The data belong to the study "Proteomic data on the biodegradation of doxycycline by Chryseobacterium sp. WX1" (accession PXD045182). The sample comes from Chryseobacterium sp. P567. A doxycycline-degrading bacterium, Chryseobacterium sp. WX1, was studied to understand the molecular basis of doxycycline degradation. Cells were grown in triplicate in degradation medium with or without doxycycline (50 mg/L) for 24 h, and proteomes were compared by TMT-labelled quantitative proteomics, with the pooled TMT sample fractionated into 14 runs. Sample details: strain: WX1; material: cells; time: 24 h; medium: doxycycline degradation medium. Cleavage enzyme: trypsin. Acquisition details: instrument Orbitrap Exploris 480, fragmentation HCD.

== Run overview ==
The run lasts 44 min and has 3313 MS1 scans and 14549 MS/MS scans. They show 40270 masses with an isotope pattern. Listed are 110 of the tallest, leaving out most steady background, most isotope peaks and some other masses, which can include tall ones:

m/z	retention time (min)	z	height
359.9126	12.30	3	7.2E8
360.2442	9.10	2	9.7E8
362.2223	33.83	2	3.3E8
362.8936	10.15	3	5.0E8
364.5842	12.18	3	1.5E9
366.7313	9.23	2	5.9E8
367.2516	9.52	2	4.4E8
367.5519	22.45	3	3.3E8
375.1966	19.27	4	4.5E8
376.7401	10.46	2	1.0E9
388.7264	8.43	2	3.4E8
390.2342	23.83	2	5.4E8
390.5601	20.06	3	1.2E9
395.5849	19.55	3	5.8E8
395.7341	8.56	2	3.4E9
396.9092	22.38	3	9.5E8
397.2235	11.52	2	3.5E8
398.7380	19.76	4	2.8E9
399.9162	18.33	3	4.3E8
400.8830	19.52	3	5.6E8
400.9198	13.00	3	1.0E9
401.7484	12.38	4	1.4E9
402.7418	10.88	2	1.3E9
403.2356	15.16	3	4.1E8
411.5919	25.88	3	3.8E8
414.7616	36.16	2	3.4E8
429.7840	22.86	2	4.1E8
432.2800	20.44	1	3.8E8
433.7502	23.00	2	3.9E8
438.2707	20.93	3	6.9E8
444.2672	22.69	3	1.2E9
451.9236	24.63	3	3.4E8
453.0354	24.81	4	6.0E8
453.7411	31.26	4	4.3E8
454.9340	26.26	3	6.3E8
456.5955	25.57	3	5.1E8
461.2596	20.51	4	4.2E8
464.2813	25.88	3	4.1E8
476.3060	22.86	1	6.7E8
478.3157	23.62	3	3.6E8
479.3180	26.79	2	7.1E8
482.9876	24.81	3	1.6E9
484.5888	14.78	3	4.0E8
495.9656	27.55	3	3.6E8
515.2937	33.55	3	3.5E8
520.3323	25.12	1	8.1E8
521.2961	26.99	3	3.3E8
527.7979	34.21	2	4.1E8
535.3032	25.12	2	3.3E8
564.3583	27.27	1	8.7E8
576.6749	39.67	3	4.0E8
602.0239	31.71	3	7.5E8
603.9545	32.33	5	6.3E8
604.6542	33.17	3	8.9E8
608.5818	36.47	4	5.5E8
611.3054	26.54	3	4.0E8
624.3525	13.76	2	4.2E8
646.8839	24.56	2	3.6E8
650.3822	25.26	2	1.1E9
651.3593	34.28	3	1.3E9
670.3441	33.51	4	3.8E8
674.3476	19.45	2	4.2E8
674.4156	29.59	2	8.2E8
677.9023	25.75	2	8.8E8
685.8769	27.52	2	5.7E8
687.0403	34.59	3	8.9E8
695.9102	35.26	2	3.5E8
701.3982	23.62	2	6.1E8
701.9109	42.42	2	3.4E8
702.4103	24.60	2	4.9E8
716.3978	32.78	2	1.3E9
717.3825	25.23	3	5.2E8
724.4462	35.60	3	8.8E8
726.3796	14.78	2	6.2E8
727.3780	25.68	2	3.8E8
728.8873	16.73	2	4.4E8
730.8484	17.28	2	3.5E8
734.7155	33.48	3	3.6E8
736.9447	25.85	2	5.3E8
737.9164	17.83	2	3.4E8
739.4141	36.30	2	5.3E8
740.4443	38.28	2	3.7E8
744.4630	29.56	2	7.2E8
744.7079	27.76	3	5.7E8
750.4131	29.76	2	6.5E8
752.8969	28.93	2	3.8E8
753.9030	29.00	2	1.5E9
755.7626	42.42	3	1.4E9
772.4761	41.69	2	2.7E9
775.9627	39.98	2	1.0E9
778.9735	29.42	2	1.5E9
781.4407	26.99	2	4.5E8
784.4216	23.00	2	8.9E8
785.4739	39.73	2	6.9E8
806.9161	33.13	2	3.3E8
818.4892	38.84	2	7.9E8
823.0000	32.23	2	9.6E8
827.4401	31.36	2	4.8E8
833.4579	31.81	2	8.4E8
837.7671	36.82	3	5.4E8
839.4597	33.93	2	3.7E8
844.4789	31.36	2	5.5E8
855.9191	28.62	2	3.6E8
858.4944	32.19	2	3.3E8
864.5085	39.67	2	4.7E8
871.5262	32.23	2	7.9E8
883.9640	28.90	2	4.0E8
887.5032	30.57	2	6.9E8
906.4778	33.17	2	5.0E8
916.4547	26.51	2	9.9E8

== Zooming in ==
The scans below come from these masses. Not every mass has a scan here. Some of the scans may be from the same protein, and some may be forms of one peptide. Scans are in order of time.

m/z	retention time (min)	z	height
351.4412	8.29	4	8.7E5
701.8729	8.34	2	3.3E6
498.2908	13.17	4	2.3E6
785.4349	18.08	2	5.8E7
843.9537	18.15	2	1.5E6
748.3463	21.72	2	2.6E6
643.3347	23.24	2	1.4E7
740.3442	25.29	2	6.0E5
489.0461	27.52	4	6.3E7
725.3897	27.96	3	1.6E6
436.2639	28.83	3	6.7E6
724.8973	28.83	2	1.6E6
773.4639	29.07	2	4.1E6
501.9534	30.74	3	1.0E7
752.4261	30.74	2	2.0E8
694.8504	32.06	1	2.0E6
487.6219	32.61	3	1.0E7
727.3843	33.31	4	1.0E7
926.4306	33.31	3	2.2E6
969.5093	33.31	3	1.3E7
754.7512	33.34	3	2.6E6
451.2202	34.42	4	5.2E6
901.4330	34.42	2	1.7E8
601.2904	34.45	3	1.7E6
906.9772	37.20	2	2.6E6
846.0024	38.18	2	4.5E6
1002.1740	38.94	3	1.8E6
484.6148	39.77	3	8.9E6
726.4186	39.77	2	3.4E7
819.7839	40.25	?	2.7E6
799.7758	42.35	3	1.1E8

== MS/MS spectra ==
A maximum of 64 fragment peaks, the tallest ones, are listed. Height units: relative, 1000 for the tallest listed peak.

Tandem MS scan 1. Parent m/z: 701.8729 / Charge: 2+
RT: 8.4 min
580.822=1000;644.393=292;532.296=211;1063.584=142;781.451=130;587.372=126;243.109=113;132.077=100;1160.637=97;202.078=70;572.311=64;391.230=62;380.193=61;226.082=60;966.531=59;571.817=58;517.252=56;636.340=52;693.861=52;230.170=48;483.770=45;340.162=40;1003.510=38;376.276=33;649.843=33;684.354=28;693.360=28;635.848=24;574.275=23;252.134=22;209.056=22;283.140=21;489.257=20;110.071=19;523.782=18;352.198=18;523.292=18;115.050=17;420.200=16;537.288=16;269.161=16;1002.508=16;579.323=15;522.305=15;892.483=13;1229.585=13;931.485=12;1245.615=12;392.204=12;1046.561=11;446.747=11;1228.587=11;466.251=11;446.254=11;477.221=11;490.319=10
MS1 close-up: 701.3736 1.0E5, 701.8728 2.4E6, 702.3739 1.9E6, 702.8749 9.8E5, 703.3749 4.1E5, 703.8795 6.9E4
What each peak is: 110.071 = Imm-H | 226.082 = b2-17 | 230.170 = tag ion | 243.109 = b2 | 252.134 = int(PPG) | 283.140 = int(PGQ) | 340.162 = b3 | 376.276 = y1 | 380.193 = int(QPPG) | 391.230 = y5^2+ | 420.200 = int(PGQH) | 446.747 = y6-17^2+ | 477.221 = int(PGQHG) | 483.770 = y7^2+ | 490.319 = y2 | 517.252 = int(PPGQH) | 523.782 = y8-17^2+ | 532.296 = y8^2+ | 572.311 = y9-17^2+ | 574.275 = int(PPGQHG) | 580.822 = y9^2+ | 587.372 = y3 | 636.340 = y10-17^2+ | 644.393 = y4 | 693.360 = precursor-17^2+ | 781.451 = y5 | 892.483 = y6-17 | 966.531 = y7 | 1046.561 = y8-17 | 1063.584 = y8 | 1160.637 = y9
Proposed sequence: NQPPGQHGPNK[TMT6plex] - firm
Protein: Small ribosomal subunit protein uS4 (rpsD, A0A0N0IVD3, Chryseobacterium indologenes)

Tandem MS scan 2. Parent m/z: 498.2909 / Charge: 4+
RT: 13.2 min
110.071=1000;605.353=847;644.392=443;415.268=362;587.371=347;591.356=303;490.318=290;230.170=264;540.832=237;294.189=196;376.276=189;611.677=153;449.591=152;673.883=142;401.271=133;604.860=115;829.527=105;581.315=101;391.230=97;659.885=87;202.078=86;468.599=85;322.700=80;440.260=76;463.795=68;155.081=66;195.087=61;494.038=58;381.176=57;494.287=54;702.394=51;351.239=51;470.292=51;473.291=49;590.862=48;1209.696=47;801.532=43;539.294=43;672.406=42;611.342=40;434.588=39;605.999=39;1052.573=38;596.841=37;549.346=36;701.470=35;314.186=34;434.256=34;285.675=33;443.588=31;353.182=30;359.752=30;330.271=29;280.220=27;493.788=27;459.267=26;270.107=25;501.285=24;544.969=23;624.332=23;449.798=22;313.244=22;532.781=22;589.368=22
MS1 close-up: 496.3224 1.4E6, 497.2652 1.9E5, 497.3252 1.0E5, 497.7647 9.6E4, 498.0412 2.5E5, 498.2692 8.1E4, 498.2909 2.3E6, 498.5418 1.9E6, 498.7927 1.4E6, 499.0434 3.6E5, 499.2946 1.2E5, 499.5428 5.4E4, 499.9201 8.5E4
Relative to scan 1, this peptide measures about 587.40 Da heavier. The peaks in common include scan 1's y1, y2, y3, y4 and y5^2+.
What each peak is: 110.071 = Imm-H | 155.081 = int(PG) | 195.087 = int(HG) | 230.170 = tag ion | 285.675 = y3-17^2+ | 294.189 = y3^2+ | 314.186 = y4-17^2+ | 322.700 = y4^2+ | 351.239 = b2^2+ | 376.276 = y1 | 381.176 = int(PPGQ[Deamidated]) | 391.230 = y5^2+ | 415.268 = b3^2+ | 449.591 = b8^3+ | 463.795 = b4^2+ | 468.599 = b9^3+ | 473.291 = y2-17 | 490.318 = y2 | 493.788 = precursor-18^4+ | 494.038 = precursor-17^4+ | 494.287 = precursor-17^4+ isotope | 540.832 = b6^2+ | 581.315 = y9^2+ | 587.371 = y3 | 596.841 = b7-17^2+ | 605.353 = b7^2+ | 644.392 = y4 | 673.883 = b8^2+ | 701.470 = b2 | 702.394 = b9^2+ | 801.532 = a3 | 829.527 = b3 | 1209.696 = b7
Proposed sequence: [TMT6plex]-K[TMT6plex]NQPPGQ[Deamidated]HGPNK[TMT6plex] - firm
Protein: Small ribosomal subunit protein uS4 (rpsD, A0A0N0IVD3, Chryseobacterium indologenes)

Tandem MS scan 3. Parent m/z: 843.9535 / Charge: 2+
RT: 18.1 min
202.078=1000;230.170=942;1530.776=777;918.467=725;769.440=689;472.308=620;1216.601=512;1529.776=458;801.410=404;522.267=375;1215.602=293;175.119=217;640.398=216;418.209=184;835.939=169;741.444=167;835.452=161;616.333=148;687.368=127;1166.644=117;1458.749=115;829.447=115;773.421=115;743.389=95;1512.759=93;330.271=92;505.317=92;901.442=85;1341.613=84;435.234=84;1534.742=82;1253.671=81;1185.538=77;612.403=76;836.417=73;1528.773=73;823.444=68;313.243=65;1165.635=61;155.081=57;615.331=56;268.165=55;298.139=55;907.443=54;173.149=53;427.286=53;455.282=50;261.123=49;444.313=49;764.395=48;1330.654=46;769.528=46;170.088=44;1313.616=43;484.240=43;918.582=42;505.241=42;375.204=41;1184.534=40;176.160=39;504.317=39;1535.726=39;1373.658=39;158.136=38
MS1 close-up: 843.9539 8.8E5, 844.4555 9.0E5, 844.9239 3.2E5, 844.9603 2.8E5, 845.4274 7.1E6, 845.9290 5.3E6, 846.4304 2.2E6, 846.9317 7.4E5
What each peak is: 175.119 = y1 | 230.170 = tag ion | 268.165 = int(PGI) | 298.139 = int(PAE) | 330.271 = a1 | 418.209 = y3-17 | 435.234 = y3 | 444.313 = a2 | 455.282 = b2-17 | 472.308 = b2 | 484.240 = int(PGIES) | 505.241 = y4-17 | 522.267 = y4 | 612.403 = a4 | 640.398 = b4 | 741.444 = a5 | 764.395 = y6 | 769.440 = b5 | 901.442 = y8-17 | 918.467 = y8 | 1165.635 = b9 | 1215.602 = y11
Proposed sequence: K[TMT6plex]NPAEPGIESPYR - good
Protein: Glutamine--tRNA ligase (EU348_03950, A0A411DJ36, Chryseobacterium indologenes)

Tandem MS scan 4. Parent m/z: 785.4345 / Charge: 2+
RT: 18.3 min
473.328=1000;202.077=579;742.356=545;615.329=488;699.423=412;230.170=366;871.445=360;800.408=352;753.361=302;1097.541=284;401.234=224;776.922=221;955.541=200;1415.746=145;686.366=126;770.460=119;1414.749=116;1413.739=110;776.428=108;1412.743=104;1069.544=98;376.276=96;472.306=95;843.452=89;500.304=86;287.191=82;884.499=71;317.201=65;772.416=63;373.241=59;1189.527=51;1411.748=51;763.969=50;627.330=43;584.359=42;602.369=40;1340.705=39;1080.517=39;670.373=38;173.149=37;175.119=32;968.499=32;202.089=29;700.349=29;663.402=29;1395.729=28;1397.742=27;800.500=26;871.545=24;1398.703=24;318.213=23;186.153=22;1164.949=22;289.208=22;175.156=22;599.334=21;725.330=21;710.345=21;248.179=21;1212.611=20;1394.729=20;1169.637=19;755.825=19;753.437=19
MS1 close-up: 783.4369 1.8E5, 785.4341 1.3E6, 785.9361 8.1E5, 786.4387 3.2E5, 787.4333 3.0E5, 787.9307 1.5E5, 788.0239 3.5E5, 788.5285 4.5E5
What each peak is: 230.170 = tag ion | 287.191 = b1 | 373.241 = a2 | 376.276 = y1 | 401.234 = b2 | 472.306 = a3 | 473.328 = y2 | 500.304 = b3 | 584.359 = y3-18 | 602.369 = y3 | 615.329 = b4 | 686.366 = b5 | 699.423 = y4 | 753.437 = y5-17 | 770.460 = y5 | 772.416 = a6 | 776.428 = precursor-18^2+ | 776.922 = precursor-17^2+ | 800.408 = b6 | 843.452 = a7 | 871.445 = b7 | 884.499 = y6 | 955.541 = y7 | 968.499 = b8 | 1069.544 = a9 | 1080.517 = b9-17 | 1097.541 = b9 | 1169.637 = y9
Proposed sequence: [TMT6plex]-GNVDANAPEPK[TMT6plex] - firm
Protein: DUF1573 domain-containing protein (EU348_05225, A0A411DJT0, Chryseobacterium indologenes)

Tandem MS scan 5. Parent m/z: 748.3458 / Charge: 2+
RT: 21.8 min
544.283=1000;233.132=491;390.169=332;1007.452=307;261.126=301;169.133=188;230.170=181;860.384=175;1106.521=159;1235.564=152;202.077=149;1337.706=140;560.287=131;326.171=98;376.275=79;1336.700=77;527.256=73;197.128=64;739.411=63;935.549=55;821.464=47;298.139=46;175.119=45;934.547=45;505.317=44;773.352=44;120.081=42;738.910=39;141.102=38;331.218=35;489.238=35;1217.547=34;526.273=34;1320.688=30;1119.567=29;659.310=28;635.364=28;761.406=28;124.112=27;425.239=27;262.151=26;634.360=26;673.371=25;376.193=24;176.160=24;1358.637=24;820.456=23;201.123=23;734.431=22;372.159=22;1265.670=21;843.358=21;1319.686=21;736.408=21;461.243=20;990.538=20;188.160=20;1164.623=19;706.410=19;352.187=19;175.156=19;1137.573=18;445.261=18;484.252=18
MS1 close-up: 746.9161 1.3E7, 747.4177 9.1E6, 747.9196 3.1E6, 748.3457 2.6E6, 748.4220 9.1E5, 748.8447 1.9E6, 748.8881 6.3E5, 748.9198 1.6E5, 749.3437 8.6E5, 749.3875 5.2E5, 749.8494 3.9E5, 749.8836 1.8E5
What each peak is: 120.081 = Imm-F | 175.119 = y1 | 197.128 = b2-64 | 233.132 = a2 | 261.126 = b2 | 262.151 = y2 | 326.171 = b3-64 | 372.159 = b3-18 | 376.193 = y3 | 390.169 = b3 | 425.239 = b4-64 | 461.243 = a4 | 489.238 = b4 | 526.273 = y5-18 | 527.256 = y5-17 | 544.283 = y5 | 659.310 = y6 | 773.352 = y7 | 843.358 = y8-17 | 860.384 = y8 | 1007.452 = y9 | 1106.521 = y10 | 1217.547 = y11-18 | 1235.564 = y11
Proposed sequence: M[Oxidation]IEVFSNDPANSR - firm
Protein: a variant or close relative of DUF1573 domain-containing protein (EU348_05225, A0A411DJT0, Chryseobacterium indologenes)

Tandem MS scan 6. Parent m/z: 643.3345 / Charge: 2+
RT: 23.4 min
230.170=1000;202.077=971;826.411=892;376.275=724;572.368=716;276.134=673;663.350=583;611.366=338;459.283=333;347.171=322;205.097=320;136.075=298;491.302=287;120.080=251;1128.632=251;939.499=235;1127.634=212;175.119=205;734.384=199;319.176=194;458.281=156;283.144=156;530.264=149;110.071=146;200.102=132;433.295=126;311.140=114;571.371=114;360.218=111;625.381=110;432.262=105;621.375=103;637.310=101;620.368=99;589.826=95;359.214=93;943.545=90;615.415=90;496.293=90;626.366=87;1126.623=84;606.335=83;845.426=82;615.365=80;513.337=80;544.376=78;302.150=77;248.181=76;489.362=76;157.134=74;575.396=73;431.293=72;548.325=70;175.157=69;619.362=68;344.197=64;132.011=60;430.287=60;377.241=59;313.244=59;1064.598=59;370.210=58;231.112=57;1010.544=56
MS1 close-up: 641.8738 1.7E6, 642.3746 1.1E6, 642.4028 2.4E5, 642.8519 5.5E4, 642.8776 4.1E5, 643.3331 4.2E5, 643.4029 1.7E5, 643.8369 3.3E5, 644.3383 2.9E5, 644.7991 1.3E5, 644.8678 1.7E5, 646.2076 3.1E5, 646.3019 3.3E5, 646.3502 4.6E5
What each peak is: 120.080 = Imm-F | 136.075 = Imm-Y | 200.102 = int(GAA) | 205.097 = b2 | 230.170 = tag ion | 276.134 = b3 | 319.176 = a4 | 347.171 = b4 | 376.275 = y1 | 491.302 = y2 | 606.335 = y3 | 663.350 = y4 | 826.411 = y5 | 939.499 = y6 | 1010.544 = y7
Proposed sequence: FGAAIYGDDK[TMT6plex] - firm
Protein: Small ribosomal subunit protein uS4 (rpsD, A0A0N0IVD3, Chryseobacterium indologenes)

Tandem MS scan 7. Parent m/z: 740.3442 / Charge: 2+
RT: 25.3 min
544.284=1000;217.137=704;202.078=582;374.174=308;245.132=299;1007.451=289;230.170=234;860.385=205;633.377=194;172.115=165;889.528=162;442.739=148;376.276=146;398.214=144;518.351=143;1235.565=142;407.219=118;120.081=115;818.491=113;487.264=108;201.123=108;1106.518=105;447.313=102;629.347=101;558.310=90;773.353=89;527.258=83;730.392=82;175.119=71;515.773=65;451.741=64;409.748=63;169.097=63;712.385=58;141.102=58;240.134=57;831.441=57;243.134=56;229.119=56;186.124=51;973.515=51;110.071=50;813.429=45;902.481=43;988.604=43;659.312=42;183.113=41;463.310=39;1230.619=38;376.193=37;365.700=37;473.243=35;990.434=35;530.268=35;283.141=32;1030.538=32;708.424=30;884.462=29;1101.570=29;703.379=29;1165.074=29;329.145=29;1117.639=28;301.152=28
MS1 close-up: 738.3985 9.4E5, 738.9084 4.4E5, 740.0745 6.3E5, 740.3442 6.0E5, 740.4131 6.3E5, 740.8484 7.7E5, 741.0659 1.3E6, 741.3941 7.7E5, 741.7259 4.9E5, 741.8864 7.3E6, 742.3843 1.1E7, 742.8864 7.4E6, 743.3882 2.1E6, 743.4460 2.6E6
Relative to scan 5, the neutral mass is about 16.00 Da lighter. The peaks in common include that scan's y3, y5, y6, y7, y8, y9, y10 and y11. Shifted by that mass: scan 5's b3 to 374.174, b4 to 473.243.
What each peak is: 120.081 = Imm-F | 141.102 = int(PA-28) | 169.097 = int(PA) | 175.119 = y1 | 201.123 = int(EV-28) | 217.137 = a2 | 229.119 = int(EV) | 243.134 = int(IE) | 245.132 = b2 | 283.141 = int(PAN) | 374.174 = b3 | 376.193 = y3 | 473.243 = b4 | 527.258 = y5-17 | 544.284 = y5 | 659.312 = y6 | 773.353 = y7 | 860.385 = y8 | 990.434 = y9-17 | 1007.451 = y9 | 1106.518 = y10 | 1235.565 = y11
Proposed sequence: MIEVFSNDPANSR - good
Protein: a variant or close relative of DUF1573 domain-containing protein (EU348_05225, A0A411DJT0, Chryseobacterium indologenes)

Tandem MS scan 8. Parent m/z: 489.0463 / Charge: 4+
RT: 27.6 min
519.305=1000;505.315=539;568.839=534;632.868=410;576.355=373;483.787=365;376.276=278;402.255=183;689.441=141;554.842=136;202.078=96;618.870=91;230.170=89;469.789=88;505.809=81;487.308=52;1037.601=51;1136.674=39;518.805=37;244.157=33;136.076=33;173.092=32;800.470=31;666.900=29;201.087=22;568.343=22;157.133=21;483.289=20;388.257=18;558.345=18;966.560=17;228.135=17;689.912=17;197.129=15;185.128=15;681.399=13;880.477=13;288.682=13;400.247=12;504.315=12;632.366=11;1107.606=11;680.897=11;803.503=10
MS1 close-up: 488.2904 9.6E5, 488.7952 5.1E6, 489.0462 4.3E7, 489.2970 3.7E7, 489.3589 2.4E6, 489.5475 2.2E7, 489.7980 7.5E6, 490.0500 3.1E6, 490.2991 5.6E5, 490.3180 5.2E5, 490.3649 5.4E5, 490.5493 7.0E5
What each peak is: 136.076 = Imm-Y | 157.133 = int(LA-28) | 173.092 = int(AE-28) | 185.128 = int(LA) | 201.087 = int(AE) | 228.135 = int(VQ) | 230.170 = tag ion | 244.157 = y2-18^2+ | 288.682 = y3^2+ | 376.276 = y1 | 400.247 = y5-18^2+ | 402.255 = b3^2+ | 483.787 = b4^2+ | 487.308 = y2-18 | 505.315 = y2 | 519.305 = b5^2+ | 558.345 = y3-18 | 568.839 = b6^2+ | 576.355 = y3 | 632.868 = b7^2+ | 680.897 = b8-17^2+ | 681.399 = b8-17^2+ isotope | 689.441 = y4 | 800.470 = y5-17 | 803.503 = b3 | 966.560 = b4 | 1037.601 = b5 | 1136.674 = b6
Proposed sequence: [TMT6plex]-K[TMT6plex]SEYAVQLAEK[TMT6plex] - firm
Protein: Small ribosomal subunit protein uS4 (rpsD, A0A0N0IVD3, Chryseobacterium indologenes)

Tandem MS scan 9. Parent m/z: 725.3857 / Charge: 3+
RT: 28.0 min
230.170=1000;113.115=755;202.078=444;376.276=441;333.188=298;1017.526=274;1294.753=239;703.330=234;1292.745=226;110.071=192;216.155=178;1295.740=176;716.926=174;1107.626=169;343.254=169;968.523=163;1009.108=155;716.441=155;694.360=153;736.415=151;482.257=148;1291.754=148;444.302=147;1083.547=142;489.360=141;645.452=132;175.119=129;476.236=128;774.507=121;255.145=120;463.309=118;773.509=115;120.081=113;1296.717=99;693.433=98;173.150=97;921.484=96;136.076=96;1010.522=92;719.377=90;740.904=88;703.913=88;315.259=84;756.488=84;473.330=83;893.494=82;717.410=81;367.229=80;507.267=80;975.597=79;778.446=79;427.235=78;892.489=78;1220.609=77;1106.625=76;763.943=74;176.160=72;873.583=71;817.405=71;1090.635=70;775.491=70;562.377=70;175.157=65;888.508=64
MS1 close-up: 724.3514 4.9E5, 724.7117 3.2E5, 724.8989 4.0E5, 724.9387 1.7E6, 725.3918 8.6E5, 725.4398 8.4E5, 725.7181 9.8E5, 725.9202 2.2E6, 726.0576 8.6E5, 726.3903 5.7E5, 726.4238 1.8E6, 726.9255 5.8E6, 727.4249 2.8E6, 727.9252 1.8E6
What each peak is: no assignments
Proposed sequence: no confident match

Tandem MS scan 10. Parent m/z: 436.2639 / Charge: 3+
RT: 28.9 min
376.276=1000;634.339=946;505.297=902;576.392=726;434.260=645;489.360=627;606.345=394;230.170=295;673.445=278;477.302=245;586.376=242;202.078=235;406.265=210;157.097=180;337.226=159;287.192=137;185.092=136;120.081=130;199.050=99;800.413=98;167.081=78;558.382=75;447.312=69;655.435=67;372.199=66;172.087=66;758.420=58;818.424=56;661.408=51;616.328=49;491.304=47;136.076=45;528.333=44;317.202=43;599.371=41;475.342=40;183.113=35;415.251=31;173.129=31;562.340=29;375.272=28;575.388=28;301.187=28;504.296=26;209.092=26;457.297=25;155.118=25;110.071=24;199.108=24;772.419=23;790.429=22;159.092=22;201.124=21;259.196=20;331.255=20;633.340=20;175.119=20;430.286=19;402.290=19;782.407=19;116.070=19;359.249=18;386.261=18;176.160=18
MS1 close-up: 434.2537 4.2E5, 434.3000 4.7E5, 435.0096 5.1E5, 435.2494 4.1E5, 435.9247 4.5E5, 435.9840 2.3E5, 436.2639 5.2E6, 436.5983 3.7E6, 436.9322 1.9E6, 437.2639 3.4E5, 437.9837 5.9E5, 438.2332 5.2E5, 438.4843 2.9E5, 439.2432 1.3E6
What each peak is: 120.081 = Imm-F | 157.097 = int(PS-28) | 167.081 = int(PS-18) | 173.129 = int(SL-28) | 183.113 = int(SL-18) | 185.092 = int(PS) | 201.124 = int(SL) | 230.170 = tag ion | 259.196 = a1 | 287.192 = b1 | 337.226 = y4^2+ | 359.249 = y1-17 | 376.276 = y1 | 406.265 = a2 | 434.260 = b2 | 477.302 = a3 | 489.360 = y2 | 505.297 = b3 | 558.382 = y3-18 | 576.392 = y3 | 606.345 = a4 | 616.328 = b4-18 | 634.339 = b4 | 655.435 = y4-18 | 673.445 = y4 | 790.429 = a6 | 800.413 = b6-18 | 818.424 = b6
Proposed sequence: [TMT6plex]-GFAEPSLK[TMT6plex] - firm
Protein: Glutamine--tRNA ligase (EU348_03950, A0A411DJ36, Chryseobacterium indologenes)

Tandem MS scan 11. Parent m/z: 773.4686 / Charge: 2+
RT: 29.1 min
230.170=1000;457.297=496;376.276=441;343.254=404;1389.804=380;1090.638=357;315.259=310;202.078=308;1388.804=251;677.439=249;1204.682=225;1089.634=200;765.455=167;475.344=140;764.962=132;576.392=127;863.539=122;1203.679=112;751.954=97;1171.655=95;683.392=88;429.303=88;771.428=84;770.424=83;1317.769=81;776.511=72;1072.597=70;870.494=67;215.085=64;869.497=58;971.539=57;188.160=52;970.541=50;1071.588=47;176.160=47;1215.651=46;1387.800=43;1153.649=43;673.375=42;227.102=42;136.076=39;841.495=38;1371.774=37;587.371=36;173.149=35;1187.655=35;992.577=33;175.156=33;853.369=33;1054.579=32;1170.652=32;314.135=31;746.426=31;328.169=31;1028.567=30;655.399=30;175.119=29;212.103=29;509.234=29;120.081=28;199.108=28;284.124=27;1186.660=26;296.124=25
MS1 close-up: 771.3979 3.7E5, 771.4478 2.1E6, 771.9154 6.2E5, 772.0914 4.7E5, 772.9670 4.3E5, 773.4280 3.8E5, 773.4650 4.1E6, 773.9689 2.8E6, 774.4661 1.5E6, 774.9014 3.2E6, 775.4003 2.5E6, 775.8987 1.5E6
What each peak is: 199.108 = int(PE-28) | 212.103 = int(NP) | 227.102 = int(PE) | 230.170 = tag ion | 296.124 = int(PES-18) | 314.135 = int(PES) | 315.259 = a1 | 343.254 = b1 | 376.276 = y1 | 429.303 = a2 | 457.297 = b2 | 475.344 = y2 | 576.392 = y3 | 655.399 = a4 | 677.439 = y4 | 683.392 = b4 | 770.424 = b5 | 776.511 = y5 | 841.495 = a6 | 863.539 = y6 | 869.497 = b6 | 970.541 = b7 | 971.539 = b7 isotope | 992.577 = y7 | 1071.588 = b8 | 1089.634 = y8 | 1170.652 = b9 | 1186.660 = y9-17 | 1187.655 = y9-17 isotope | 1203.679 = y9
Proposed sequence: [TMT6plex]-INPESVTTVK[TMT6plex] - firm
Protein: Glutamine--tRNA ligase (EU348_03950, A0A411DJ36, Chryseobacterium indologenes)

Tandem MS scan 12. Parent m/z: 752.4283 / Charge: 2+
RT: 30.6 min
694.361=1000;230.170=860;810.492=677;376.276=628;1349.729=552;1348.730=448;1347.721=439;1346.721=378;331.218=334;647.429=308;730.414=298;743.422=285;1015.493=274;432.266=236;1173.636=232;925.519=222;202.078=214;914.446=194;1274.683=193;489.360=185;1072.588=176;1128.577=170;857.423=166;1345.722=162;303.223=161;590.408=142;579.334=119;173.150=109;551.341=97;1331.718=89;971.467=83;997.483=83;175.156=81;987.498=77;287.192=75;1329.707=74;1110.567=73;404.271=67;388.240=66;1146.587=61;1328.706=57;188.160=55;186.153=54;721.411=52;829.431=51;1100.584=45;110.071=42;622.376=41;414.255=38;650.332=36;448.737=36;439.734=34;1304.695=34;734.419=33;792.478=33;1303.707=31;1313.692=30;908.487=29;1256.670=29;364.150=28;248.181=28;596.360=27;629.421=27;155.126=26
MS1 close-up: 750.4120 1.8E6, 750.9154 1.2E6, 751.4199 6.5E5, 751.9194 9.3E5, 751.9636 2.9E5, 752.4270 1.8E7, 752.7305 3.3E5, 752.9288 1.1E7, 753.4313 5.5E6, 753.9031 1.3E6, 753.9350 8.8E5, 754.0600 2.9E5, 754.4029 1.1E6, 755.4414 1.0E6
What each peak is: 230.170 = tag ion | 303.223 = a1 | 331.218 = b1 | 364.150 = int(TFD) | 376.276 = y1 | 404.271 = a2 | 414.255 = b2-18 | 432.266 = b2 | 489.360 = y2 | 551.341 = a3 | 579.334 = b3 | 590.408 = y3 | 629.421 = y4-18 | 647.429 = y4 | 694.361 = b4 | 743.422 = precursor-18^2+ | 792.478 = y5-18 | 810.492 = y5 | 829.431 = a5 | 857.423 = b5 | 908.487 = y6-17 | 914.446 = b6 | 925.519 = y6 | 987.498 = a7 | 997.483 = b7-18 | 1015.493 = b7 | 1072.588 = y7 | 1100.584 = a8 | 1110.567 = b8-18 | 1128.577 = b8 | 1173.636 = y8
Proposed sequence: [TMT6plex]-TTFDYGTIK[TMT6plex] - firm
Protein: DUF1573 domain-containing protein (EU348_05225, A0A411DJT0, Chryseobacterium indologenes)

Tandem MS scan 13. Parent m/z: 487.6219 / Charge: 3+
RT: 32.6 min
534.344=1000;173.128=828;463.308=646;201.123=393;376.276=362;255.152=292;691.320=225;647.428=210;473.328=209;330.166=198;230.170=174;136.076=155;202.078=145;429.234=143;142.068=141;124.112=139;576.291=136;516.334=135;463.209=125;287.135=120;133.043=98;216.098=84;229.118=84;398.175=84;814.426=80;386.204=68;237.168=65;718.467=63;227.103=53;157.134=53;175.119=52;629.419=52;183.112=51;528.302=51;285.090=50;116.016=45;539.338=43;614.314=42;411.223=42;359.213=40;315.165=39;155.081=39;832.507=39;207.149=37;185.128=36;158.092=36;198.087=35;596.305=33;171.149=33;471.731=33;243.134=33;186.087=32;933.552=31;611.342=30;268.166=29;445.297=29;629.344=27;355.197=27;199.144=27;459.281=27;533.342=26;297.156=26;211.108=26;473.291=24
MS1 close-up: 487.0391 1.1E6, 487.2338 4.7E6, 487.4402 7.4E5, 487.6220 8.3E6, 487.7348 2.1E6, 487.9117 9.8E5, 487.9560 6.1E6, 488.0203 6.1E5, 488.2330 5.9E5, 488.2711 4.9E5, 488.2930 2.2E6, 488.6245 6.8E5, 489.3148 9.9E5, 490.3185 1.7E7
What each peak is: 157.134 = int(AL-28) | 158.092 = int(NA-28) | 171.149 = int(VV-28) | 173.128 = a2 | 183.112 = b2-18 | 185.128 = int(AL) | 186.087 = int(NA) | 198.087 = int(TN-18) | 199.144 = int(VV) | 201.123 = b2 | 211.108 = int(EV-18) | 216.098 = int(TN) | 229.118 = int(EV) | 230.170 = tag ion | 243.134 = int(LE) | 287.135 = int(TNA) | 297.156 = int(VTN-18) | 315.165 = int(VTN) | 330.166 = b3 | 376.276 = y1 | 386.204 = int(VTNA) | 411.223 = b4-18 | 429.234 = b4 | 445.297 = y2-18 | 463.308 = y2 | 516.334 = y3-18 | 528.302 = b5 | 534.344 = y3 | 611.342 = b6-18 | 629.344 = b6 | 629.419 = y4-18 | 647.428 = y4 | 718.467 = y5 | 814.426 = b8 | 832.507 = y6 | 933.552 = y7
Proposed sequence: SLEVVTNALASK[TMT6plex] - firm
Protein: a variant or close relative of Small ribosomal subunit protein uS4 (rpsD, A0A0N0IVD3, Chryseobacterium indologenes)

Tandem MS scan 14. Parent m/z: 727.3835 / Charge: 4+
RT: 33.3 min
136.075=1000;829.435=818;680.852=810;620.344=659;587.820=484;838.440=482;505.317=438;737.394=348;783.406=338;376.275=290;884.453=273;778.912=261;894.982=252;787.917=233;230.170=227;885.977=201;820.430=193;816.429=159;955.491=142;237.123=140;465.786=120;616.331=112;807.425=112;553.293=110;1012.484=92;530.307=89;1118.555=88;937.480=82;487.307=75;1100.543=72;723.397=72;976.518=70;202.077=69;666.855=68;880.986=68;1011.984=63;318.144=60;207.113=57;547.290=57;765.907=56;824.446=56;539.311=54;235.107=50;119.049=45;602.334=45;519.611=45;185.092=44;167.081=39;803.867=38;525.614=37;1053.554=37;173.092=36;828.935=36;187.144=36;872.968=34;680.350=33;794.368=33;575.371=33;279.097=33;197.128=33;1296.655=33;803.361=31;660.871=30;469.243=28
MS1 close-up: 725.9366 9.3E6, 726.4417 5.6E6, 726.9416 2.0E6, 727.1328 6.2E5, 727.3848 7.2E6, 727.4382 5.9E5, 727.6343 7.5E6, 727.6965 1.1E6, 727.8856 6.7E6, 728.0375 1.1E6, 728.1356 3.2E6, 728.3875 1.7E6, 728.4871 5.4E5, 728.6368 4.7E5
What each peak is: 136.075 = Imm-Y | 173.092 = int(AT) | 207.113 = int(YA-28) | 230.170 = tag ion | 235.107 = int(YA) | 279.097 = int(YD) | 376.275 = y1 | 465.786 = b4^2+ | 469.243 = y6-18^2+ | 487.307 = y2-18 | 505.317 = y2 | 530.307 = b5^2+ | 587.820 = b6^2+ | 602.334 = y3-18 | 616.331 = b7^2+ | 620.344 = y3 | 680.852 = b8^2+ | 737.394 = b9^2+ | 778.912 = b10-18^2+ | 783.406 = y4 | 787.917 = b10^2+ | 829.435 = b11-18^2+ | 838.440 = b11^2+ | 884.453 = y5 | 885.977 = b12-18^2+ | 894.982 = b12^2+ | 937.480 = y6-18 | 955.491 = y6 | 976.518 = b13^2+ | 1053.554 = b15-18^2+ | 1100.543 = y7-18 | 1118.555 = y7
Proposed sequence: [TMT6plex]-VEK[TMT6plex]DEN[Deamidated]GEITTIYATYDEK[TMT6plex] - firm
Protein: Glutamine--tRNA ligase (EU348_03950, A0A411DJ36, Chryseobacterium indologenes)

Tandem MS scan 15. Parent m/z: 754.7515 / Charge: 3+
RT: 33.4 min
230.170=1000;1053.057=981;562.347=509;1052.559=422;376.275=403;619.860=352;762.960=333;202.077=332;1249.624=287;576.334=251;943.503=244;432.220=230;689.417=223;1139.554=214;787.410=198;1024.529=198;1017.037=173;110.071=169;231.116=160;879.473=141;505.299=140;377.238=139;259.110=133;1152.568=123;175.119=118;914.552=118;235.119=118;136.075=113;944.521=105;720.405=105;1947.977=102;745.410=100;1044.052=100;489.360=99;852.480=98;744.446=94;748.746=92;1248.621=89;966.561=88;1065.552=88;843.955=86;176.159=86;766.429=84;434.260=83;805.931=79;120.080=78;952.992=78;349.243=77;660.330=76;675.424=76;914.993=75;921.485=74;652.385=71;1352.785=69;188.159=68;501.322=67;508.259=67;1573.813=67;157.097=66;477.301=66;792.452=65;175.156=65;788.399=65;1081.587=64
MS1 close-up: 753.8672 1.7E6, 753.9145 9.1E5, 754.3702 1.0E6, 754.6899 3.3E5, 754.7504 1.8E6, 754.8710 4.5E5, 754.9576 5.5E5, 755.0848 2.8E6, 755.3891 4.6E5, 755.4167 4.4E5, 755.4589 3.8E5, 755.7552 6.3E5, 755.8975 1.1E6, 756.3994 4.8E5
What each peak is: 120.080 = Imm-F | 136.075 = Imm-Y | 230.170 = tag ion | 349.243 = a1 | 376.275 = y1 | 377.238 = b1 | 434.260 = b2 | 477.301 = a3 | 505.299 = b3 | 562.347 = y5^2+ | 576.334 = b4 | 619.860 = y6^2+ | 652.385 = y3 | 689.417 = b5 | 748.746 = precursor-18^3+ | 766.429 = y4 | 787.410 = y9^2+ | 805.931 = b11^2+ | 843.955 = y10^2+ | 852.480 = b6 | 879.473 = b12^2+ | 914.993 = y12^2+ | 943.503 = y13^2+ | 1024.529 = b8 | 1139.554 = b9 | 1573.813 = y9
Proposed sequence: [TMT6plex]-FGAAIYGDDK[TMT6plex]NFEK[TMT6plex] - firm
Protein: Small ribosomal subunit protein uS4 (rpsD, A0A0N0IVD3, Chryseobacterium indologenes)

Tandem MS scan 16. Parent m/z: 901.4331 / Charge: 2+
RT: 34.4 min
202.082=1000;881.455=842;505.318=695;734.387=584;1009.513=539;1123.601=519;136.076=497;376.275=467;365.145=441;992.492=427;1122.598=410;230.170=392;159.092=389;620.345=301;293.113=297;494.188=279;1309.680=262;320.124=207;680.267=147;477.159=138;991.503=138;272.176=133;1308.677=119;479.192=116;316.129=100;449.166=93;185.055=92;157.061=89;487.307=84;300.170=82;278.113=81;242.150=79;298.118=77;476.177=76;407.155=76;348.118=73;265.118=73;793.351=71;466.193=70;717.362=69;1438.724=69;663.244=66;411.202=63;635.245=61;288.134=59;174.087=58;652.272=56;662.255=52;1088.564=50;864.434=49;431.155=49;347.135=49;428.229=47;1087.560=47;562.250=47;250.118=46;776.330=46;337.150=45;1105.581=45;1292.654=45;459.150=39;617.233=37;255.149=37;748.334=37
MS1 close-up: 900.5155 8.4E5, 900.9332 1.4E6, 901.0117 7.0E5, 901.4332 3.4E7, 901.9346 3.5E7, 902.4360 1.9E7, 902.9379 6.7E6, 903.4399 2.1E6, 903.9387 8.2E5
What each peak is: 136.076 = Imm-Y | 159.092 = Imm-W | 174.087 = a2 | 185.055 = b2-17 | 202.082 = b2 | 230.170 = tag ion | 242.150 = int(LQ) | 250.118 = int(NY-28) | 265.118 = int(YE-28) | 272.176 = int(WL-28) | 278.113 = int(NY) | 288.134 = int(EW-28) | 293.113 = int(YE) | 298.118 = int(EW-18) | 300.170 = int(WL) | 316.129 = int(EW) | 337.150 = a3 | 347.135 = b3-18 | 348.118 = b3-17 | 365.145 = b3 | 376.275 = y1 | 407.155 = int(NYE) | 428.229 = int(WLQ) | 466.193 = a4 | 476.177 = b4-18 | 477.159 = b4-17 | 479.192 = int(YEW) | 487.307 = y2-18 | 494.188 = b4 | 505.318 = y2 | 620.345 = y3 | 652.272 = a5 | 662.255 = b5-18 | 663.244 = b5-17 | 680.267 = b5 | 717.362 = y4-17 | 734.387 = y4 | 776.330 = b6-17 | 793.351 = b6 | 864.434 = y5-17 | 881.455 = y5 | 991.503 = y6-18 | 992.492 = y6-17 | 1009.513 = y6 | 1105.581 = y7-17 | 1122.598 = y7 | 1123.601 = y7 isotope | 1308.677 = y8
Proposed sequence: SNYEWLQFNDEK[TMT6plex] - firm
Protein: a variant or close relative of Small ribosomal subunit protein uS4 (rpsD, A0A0N0IVD3, Chryseobacterium indologenes)

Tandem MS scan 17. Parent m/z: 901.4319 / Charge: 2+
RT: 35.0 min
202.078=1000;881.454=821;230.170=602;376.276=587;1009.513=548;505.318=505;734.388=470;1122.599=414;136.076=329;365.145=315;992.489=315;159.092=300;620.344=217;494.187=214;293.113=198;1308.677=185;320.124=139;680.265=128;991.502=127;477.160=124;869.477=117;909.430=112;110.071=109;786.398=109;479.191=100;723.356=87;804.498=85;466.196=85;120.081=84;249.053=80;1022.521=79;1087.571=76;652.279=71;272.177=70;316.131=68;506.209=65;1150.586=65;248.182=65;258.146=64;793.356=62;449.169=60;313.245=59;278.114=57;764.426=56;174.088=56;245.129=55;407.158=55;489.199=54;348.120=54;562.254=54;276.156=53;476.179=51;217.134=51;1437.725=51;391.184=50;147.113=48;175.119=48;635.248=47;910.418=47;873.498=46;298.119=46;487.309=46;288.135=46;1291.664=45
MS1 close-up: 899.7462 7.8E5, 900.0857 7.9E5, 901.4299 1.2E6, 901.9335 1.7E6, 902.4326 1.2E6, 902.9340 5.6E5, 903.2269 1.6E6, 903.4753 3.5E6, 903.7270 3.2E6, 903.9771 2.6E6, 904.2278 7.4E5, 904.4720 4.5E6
Same precursor as scan 16. Shared peaks include that scan's y1, y2, y3, y4, y5, y6, y7 and y8.
What each peak is: 120.081 = Imm-F | 136.076 = Imm-Y | 159.092 = Imm-W | 174.088 = a2 | 230.170 = tag ion | 278.114 = int(NY) | 288.135 = int(EW-28) | 293.113 = int(YE) | 298.119 = int(EW-18) | 316.131 = int(EW) | 348.120 = b3-17 | 365.145 = b3 | 376.276 = y1 | 407.158 = int(NYE) | 466.196 = a4 | 476.179 = b4-18 | 477.160 = b4-17 | 479.191 = int(YEW) | 487.309 = y2-18 | 494.187 = b4 | 505.318 = y2 | 620.344 = y3 | 680.265 = b5 | 734.388 = y4 | 793.356 = b6 | 881.454 = y5 | 991.502 = y6-18 | 992.489 = y6-17 | 1009.513 = y6 | 1122.599 = y7 | 1308.677 = y8 | 1437.725 = y9
Proposed sequence: SNYEWLQFNDEK[TMT6plex] - firm
Protein: a variant or close relative of Small ribosomal subunit protein uS4 (rpsD, A0A0N0IVD3, Chryseobacterium indologenes)

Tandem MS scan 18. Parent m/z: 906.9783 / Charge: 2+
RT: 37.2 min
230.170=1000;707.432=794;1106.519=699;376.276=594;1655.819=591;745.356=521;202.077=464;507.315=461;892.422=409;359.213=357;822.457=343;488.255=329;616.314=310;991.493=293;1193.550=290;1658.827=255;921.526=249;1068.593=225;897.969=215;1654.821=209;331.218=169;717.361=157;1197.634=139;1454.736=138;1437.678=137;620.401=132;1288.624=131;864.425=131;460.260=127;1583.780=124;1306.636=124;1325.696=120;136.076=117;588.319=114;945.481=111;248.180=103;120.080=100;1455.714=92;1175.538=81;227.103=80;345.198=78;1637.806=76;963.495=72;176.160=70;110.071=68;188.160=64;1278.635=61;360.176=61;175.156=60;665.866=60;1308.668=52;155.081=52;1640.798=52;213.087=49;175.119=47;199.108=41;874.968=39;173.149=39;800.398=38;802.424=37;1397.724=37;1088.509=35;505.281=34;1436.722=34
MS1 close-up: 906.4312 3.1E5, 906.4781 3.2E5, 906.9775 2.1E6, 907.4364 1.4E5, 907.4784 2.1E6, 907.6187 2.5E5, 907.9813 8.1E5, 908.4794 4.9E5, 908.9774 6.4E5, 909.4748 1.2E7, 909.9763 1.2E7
What each peak is: 120.080 = Imm-F | 230.170 = tag ion | 331.218 = a1 | 359.213 = b1 | 376.276 = y1 | 460.260 = a2 | 488.255 = b2 | 507.315 = y2 | 588.319 = a3 | 616.314 = b3 | 620.401 = y3 | 707.432 = y4 | 717.361 = a4 | 745.356 = b4 | 822.457 = y5 | 864.425 = a5 | 892.422 = b5 | 897.969 = precursor-18^2+ | 921.526 = y6 | 963.495 = a6 | 991.493 = b6 | 1068.593 = y7 | 1088.509 = b7-18 | 1106.519 = b7 | 1175.538 = b8-18 | 1193.550 = b8 | 1197.634 = y8 | 1278.635 = a9 | 1288.624 = b9-18 | 1306.636 = b9 | 1308.668 = y9-17 | 1325.696 = y9 | 1436.722 = y10-18 | 1437.678 = b10 | 1454.736 = y10
Proposed sequence: [TMT6plex]-EEQEFVDSIMK[TMT6plex] - firm
Protein: Glutamine--tRNA ligase (EU348_03950, A0A411DJ36, Chryseobacterium indologenes)

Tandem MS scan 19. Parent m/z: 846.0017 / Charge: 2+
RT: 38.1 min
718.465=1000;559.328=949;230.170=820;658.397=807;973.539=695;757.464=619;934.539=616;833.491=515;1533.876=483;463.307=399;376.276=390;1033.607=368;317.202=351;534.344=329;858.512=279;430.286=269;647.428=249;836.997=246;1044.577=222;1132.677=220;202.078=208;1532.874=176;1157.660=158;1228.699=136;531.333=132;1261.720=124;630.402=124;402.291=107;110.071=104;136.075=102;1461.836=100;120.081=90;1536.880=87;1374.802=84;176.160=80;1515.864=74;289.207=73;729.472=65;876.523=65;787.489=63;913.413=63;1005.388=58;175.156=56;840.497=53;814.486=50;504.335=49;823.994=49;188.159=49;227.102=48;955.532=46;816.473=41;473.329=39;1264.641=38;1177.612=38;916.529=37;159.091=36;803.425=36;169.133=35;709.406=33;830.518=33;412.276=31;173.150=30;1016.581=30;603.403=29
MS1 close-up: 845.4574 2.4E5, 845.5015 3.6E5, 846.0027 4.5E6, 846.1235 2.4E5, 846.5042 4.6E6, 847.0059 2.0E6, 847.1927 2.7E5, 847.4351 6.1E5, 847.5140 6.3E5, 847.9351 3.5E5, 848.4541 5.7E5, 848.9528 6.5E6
What each peak is: 230.170 = tag ion | 289.207 = a1 | 317.202 = b1 | 376.276 = y1 | 402.291 = a2 | 412.276 = b2-18 | 430.286 = b2 | 463.307 = y2 | 531.333 = a3 | 534.344 = y3 | 559.328 = b3 | 630.402 = y4-17 | 647.428 = y4 | 658.397 = b4 | 718.465 = y5 | 729.472 = a5 | 757.464 = b5 | 816.473 = y6-17 | 830.518 = a6 | 833.491 = y6 | 836.997 = precursor-18^2+ | 840.497 = b6-18 | 858.512 = b6 | 916.529 = y7-18 | 934.539 = y7 | 955.532 = b7-18 | 973.539 = b7 | 1016.581 = y8-17 | 1033.607 = y8 | 1044.577 = b8 | 1132.677 = y9 | 1157.660 = b9 | 1228.699 = b10 | 1261.720 = y10 | 1374.802 = y11
Proposed sequence: [TMT6plex]-SLEVVTDALASK[TMT6plex] - firm
Protein: Small ribosomal subunit protein uS4 (rpsD, A0A0N0IVD3, Chryseobacterium indologenes)

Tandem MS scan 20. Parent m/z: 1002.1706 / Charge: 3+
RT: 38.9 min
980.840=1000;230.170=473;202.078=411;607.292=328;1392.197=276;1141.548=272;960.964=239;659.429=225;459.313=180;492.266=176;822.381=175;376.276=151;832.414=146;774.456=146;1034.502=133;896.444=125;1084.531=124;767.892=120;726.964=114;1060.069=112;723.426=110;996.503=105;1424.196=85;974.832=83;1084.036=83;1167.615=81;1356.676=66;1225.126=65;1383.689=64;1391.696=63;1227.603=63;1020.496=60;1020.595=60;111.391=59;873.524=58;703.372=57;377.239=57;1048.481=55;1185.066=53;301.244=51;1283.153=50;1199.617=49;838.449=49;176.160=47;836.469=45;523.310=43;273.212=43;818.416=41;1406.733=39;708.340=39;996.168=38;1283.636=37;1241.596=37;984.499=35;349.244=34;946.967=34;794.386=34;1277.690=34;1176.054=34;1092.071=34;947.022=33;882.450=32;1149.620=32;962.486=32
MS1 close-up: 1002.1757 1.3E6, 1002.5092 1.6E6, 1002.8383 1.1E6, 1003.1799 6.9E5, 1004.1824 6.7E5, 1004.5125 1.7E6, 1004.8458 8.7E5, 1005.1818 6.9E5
What each peak is: 230.170 = tag ion | 349.244 = a1 | 376.276 = y1 | 377.239 = b1 | 459.313 = y2-64 | 492.266 = b2 | 523.310 = y2 | 607.292 = b3 | 659.429 = y4-64 | 703.372 = b8^2+ | 708.340 = b4 | 723.426 = y4 | 767.892 = b9^2+ | 774.456 = y5-64 | 794.386 = a5 | 822.381 = b5 | 832.414 = b10^2+ | 838.449 = y5 | 873.524 = y6-64 | 896.444 = b11^2+ | 960.964 = b12^2+ | 980.840 = precursor-64^3+ | 996.168 = precursor-18^3+ | 996.503 = precursor-17^3+ | 1020.595 = y7-64 | 1034.502 = b13^2+ | 1048.481 = b7 | 1060.069 = y14-64^2+ | 1084.036 = b14^2+ | 1084.531 = b14^2+ isotope | 1092.071 = y14^2+ | 1141.548 = b15^2+ | 1167.615 = y16-64^2+ | 1176.054 = b16-18^2+ | 1185.066 = b16^2+ | 1199.617 = y16^2+ | 1241.596 = b17^2+ | 1277.690 = y9-64 | 1406.733 = y10-64
Proposed sequence: [TMT6plex]-FDDTNPEK[TMT6plex]EEQEFVDSIM[Oxidation]K[TMT6plex] - firm
Protein: Glutamine--tRNA ligase (EU348_03950, A0A411DJ36, Chryseobacterium indologenes)

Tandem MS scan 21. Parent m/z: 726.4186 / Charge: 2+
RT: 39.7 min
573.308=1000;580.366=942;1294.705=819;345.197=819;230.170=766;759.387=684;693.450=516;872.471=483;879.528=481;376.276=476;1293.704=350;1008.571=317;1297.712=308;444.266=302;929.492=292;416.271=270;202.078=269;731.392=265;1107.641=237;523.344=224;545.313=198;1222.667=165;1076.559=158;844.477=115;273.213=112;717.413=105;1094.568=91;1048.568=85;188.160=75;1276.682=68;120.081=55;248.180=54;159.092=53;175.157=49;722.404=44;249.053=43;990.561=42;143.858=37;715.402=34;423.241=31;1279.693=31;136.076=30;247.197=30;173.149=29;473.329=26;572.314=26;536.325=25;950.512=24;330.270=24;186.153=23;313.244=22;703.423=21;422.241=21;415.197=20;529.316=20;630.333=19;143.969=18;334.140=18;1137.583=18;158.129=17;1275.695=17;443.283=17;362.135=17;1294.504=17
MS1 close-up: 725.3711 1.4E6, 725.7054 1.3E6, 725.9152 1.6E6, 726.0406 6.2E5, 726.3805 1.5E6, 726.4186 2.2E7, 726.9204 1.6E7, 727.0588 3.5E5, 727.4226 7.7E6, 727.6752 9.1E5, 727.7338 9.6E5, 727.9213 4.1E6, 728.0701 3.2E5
What each peak is: 120.081 = Imm-F | 159.092 = Imm-W | 230.170 = tag ion | 345.197 = b1 | 376.276 = y1 | 415.197 = int(VEW) | 416.271 = a2 | 444.266 = b2 | 523.344 = y2 | 545.313 = a3 | 573.308 = b3 | 580.366 = y3 | 693.450 = y4 | 717.413 = precursor-18^2+ | 731.392 = a4 | 759.387 = b4 | 844.477 = a5 | 872.471 = b5 | 879.528 = y5 | 929.492 = b6 | 990.561 = y6-18 | 1008.571 = y6 | 1048.568 = a7 | 1076.559 = b7 | 1107.641 = y7
Proposed sequence: [TMT6plex]-DVEWLGFK[TMT6plex] - firm
Protein: Glutamine--tRNA ligase (EU348_03950, A0A411DJ36, Chryseobacterium indologenes)

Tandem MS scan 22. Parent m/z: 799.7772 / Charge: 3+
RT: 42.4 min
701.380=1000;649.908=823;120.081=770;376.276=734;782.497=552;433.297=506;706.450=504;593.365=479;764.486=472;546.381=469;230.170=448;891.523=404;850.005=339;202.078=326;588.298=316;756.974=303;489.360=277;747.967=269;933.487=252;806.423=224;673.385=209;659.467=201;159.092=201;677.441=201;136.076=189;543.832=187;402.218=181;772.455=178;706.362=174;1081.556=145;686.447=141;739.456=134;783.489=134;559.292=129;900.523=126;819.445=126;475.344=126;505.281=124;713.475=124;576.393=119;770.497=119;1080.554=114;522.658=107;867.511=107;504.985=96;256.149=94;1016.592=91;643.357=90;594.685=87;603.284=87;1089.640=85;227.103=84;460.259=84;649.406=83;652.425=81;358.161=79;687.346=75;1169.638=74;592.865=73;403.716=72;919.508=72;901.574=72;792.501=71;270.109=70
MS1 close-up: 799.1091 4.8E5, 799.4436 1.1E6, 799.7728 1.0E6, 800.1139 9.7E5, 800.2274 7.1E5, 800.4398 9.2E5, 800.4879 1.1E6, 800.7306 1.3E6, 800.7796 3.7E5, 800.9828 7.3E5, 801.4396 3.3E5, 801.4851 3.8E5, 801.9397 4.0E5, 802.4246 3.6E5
What each peak is: 120.081 = Imm-F | 230.170 = tag ion | 376.276 = y1 | 475.344 = y2 | 559.292 = b3 | 576.393 = y3 | 677.441 = y4 | 706.362 = b4 | 819.445 = b5 | 919.508 = y14^2+ | 933.487 = b6 | 1080.554 = b7 | 1081.556 = b7 isotope | 1089.640 = y8
Proposed sequence: [TMT6plex]-DVDFLNFINPESVTTVK[TMT6plex] selected as M+1 - firm
Protein: Glutamine--tRNA ligase (EU348_03950, A0A411DJ36, Chryseobacterium indologenes)

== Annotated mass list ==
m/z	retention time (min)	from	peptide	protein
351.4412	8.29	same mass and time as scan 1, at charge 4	NQPPGQHGPNK[TMT6plex]	rpsD
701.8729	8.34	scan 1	NQPPGQHGPNK[TMT6plex]	rpsD
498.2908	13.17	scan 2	[TMT6plex]-K[TMT6plex]NQPPGQ[Deamidated]HGPNK[TMT6plex]	rpsD
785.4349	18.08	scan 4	[TMT6plex]-GNVDANAPEPK[TMT6plex]	DUF1573 domain-containing protein (A0A411DJT0)
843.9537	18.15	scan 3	K[TMT6plex]NPAEPGIESPYR	Glutamine--tRNA ligase (A0A411DJ36)
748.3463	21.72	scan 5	M[Oxidation]IEVFSNDPANSR	a variant or close relative of DUF1573 domain-containing protein (A0A411DJT0)
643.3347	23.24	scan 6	FGAAIYGDDK[TMT6plex]	rpsD
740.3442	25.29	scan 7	MIEVFSNDPANSR	a variant or close relative of DUF1573 domain-containing protein (A0A411DJT0)
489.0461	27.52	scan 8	[TMT6plex]-K[TMT6plex]SEYAVQLAEK[TMT6plex]	rpsD
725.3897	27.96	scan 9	no label	-
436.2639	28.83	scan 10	[TMT6plex]-GFAEPSLK[TMT6plex]	Glutamine--tRNA ligase (A0A411DJ36)
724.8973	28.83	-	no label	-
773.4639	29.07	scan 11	[TMT6plex]-INPESVTTVK[TMT6plex]	Glutamine--tRNA ligase (A0A411DJ36)
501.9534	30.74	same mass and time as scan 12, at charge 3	[TMT6plex]-TTFDYGTIK[TMT6plex]	DUF1573 domain-containing protein (A0A411DJT0)
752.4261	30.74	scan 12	[TMT6plex]-TTFDYGTIK[TMT6plex]	DUF1573 domain-containing protein (A0A411DJT0)
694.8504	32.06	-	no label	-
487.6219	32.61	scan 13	SLEVVTNALASK[TMT6plex]	a variant or close relative of rpsD
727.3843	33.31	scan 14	[TMT6plex]-VEK[TMT6plex]DEN[Deamidated]GEITTIYATYDEK[TMT6plex]	Glutamine--tRNA ligase (A0A411DJ36)
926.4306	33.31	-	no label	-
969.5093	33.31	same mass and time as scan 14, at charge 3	[TMT6plex]-VEK[TMT6plex]DEN[Deamidated]GEITTIYATYDEK[TMT6plex]	Glutamine--tRNA ligase (A0A411DJ36)
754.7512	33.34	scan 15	[TMT6plex]-FGAAIYGDDK[TMT6plex]NFEK[TMT6plex]	rpsD
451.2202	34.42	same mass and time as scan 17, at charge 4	SNYEWLQFNDEK[TMT6plex]	a variant or close relative of rpsD
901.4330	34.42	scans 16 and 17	SNYEWLQFNDEK[TMT6plex]	a variant or close relative of rpsD
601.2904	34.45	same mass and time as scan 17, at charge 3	SNYEWLQFNDEK[TMT6plex]	a variant or close relative of rpsD
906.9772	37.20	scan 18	[TMT6plex]-EEQEFVDSIMK[TMT6plex]	Glutamine--tRNA ligase (A0A411DJ36)
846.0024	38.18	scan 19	[TMT6plex]-SLEVVTDALASK[TMT6plex]	rpsD
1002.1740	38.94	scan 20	[TMT6plex]-FDDTNPEK[TMT6plex]EEQEFVDSIM[Oxidation]K[TMT6plex]	Glutamine--tRNA ligase (A0A411DJ36)
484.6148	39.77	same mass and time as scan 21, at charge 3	[TMT6plex]-DVEWLGFK[TMT6plex]	Glutamine--tRNA ligase (A0A411DJ36)
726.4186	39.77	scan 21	[TMT6plex]-DVEWLGFK[TMT6plex]	Glutamine--tRNA ligase (A0A411DJ36)
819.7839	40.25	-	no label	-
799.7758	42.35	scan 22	[TMT6plex]-DVDFLNFINPESVTTVK[TMT6plex] selected as M+1	Glutamine--tRNA ligase (A0A411DJ36)

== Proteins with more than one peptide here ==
- Scans 1, 2, 6, 8, 13, 15, 16, 17 and 19: 8 peptides of Small ribosomal subunit protein uS4 (rpsD, A0A0N0IVD3, Chryseobacterium indologenes) or of its close relatives.
- Scans 3, 10, 11, 14, 18, 20, 21 and 22: 8 peptides of Glutamine--tRNA ligase (EU348_03950, A0A411DJ36, Chryseobacterium indologenes). These scans cover residues 66-92, 134-146, 425-443 and 491-515 of its 557 residues.
- Scans 4, 5, 7 and 12: 3 peptides of DUF1573 domain-containing protein (EU348_05225, A0A411DJT0, Chryseobacterium indologenes) or of its close relatives.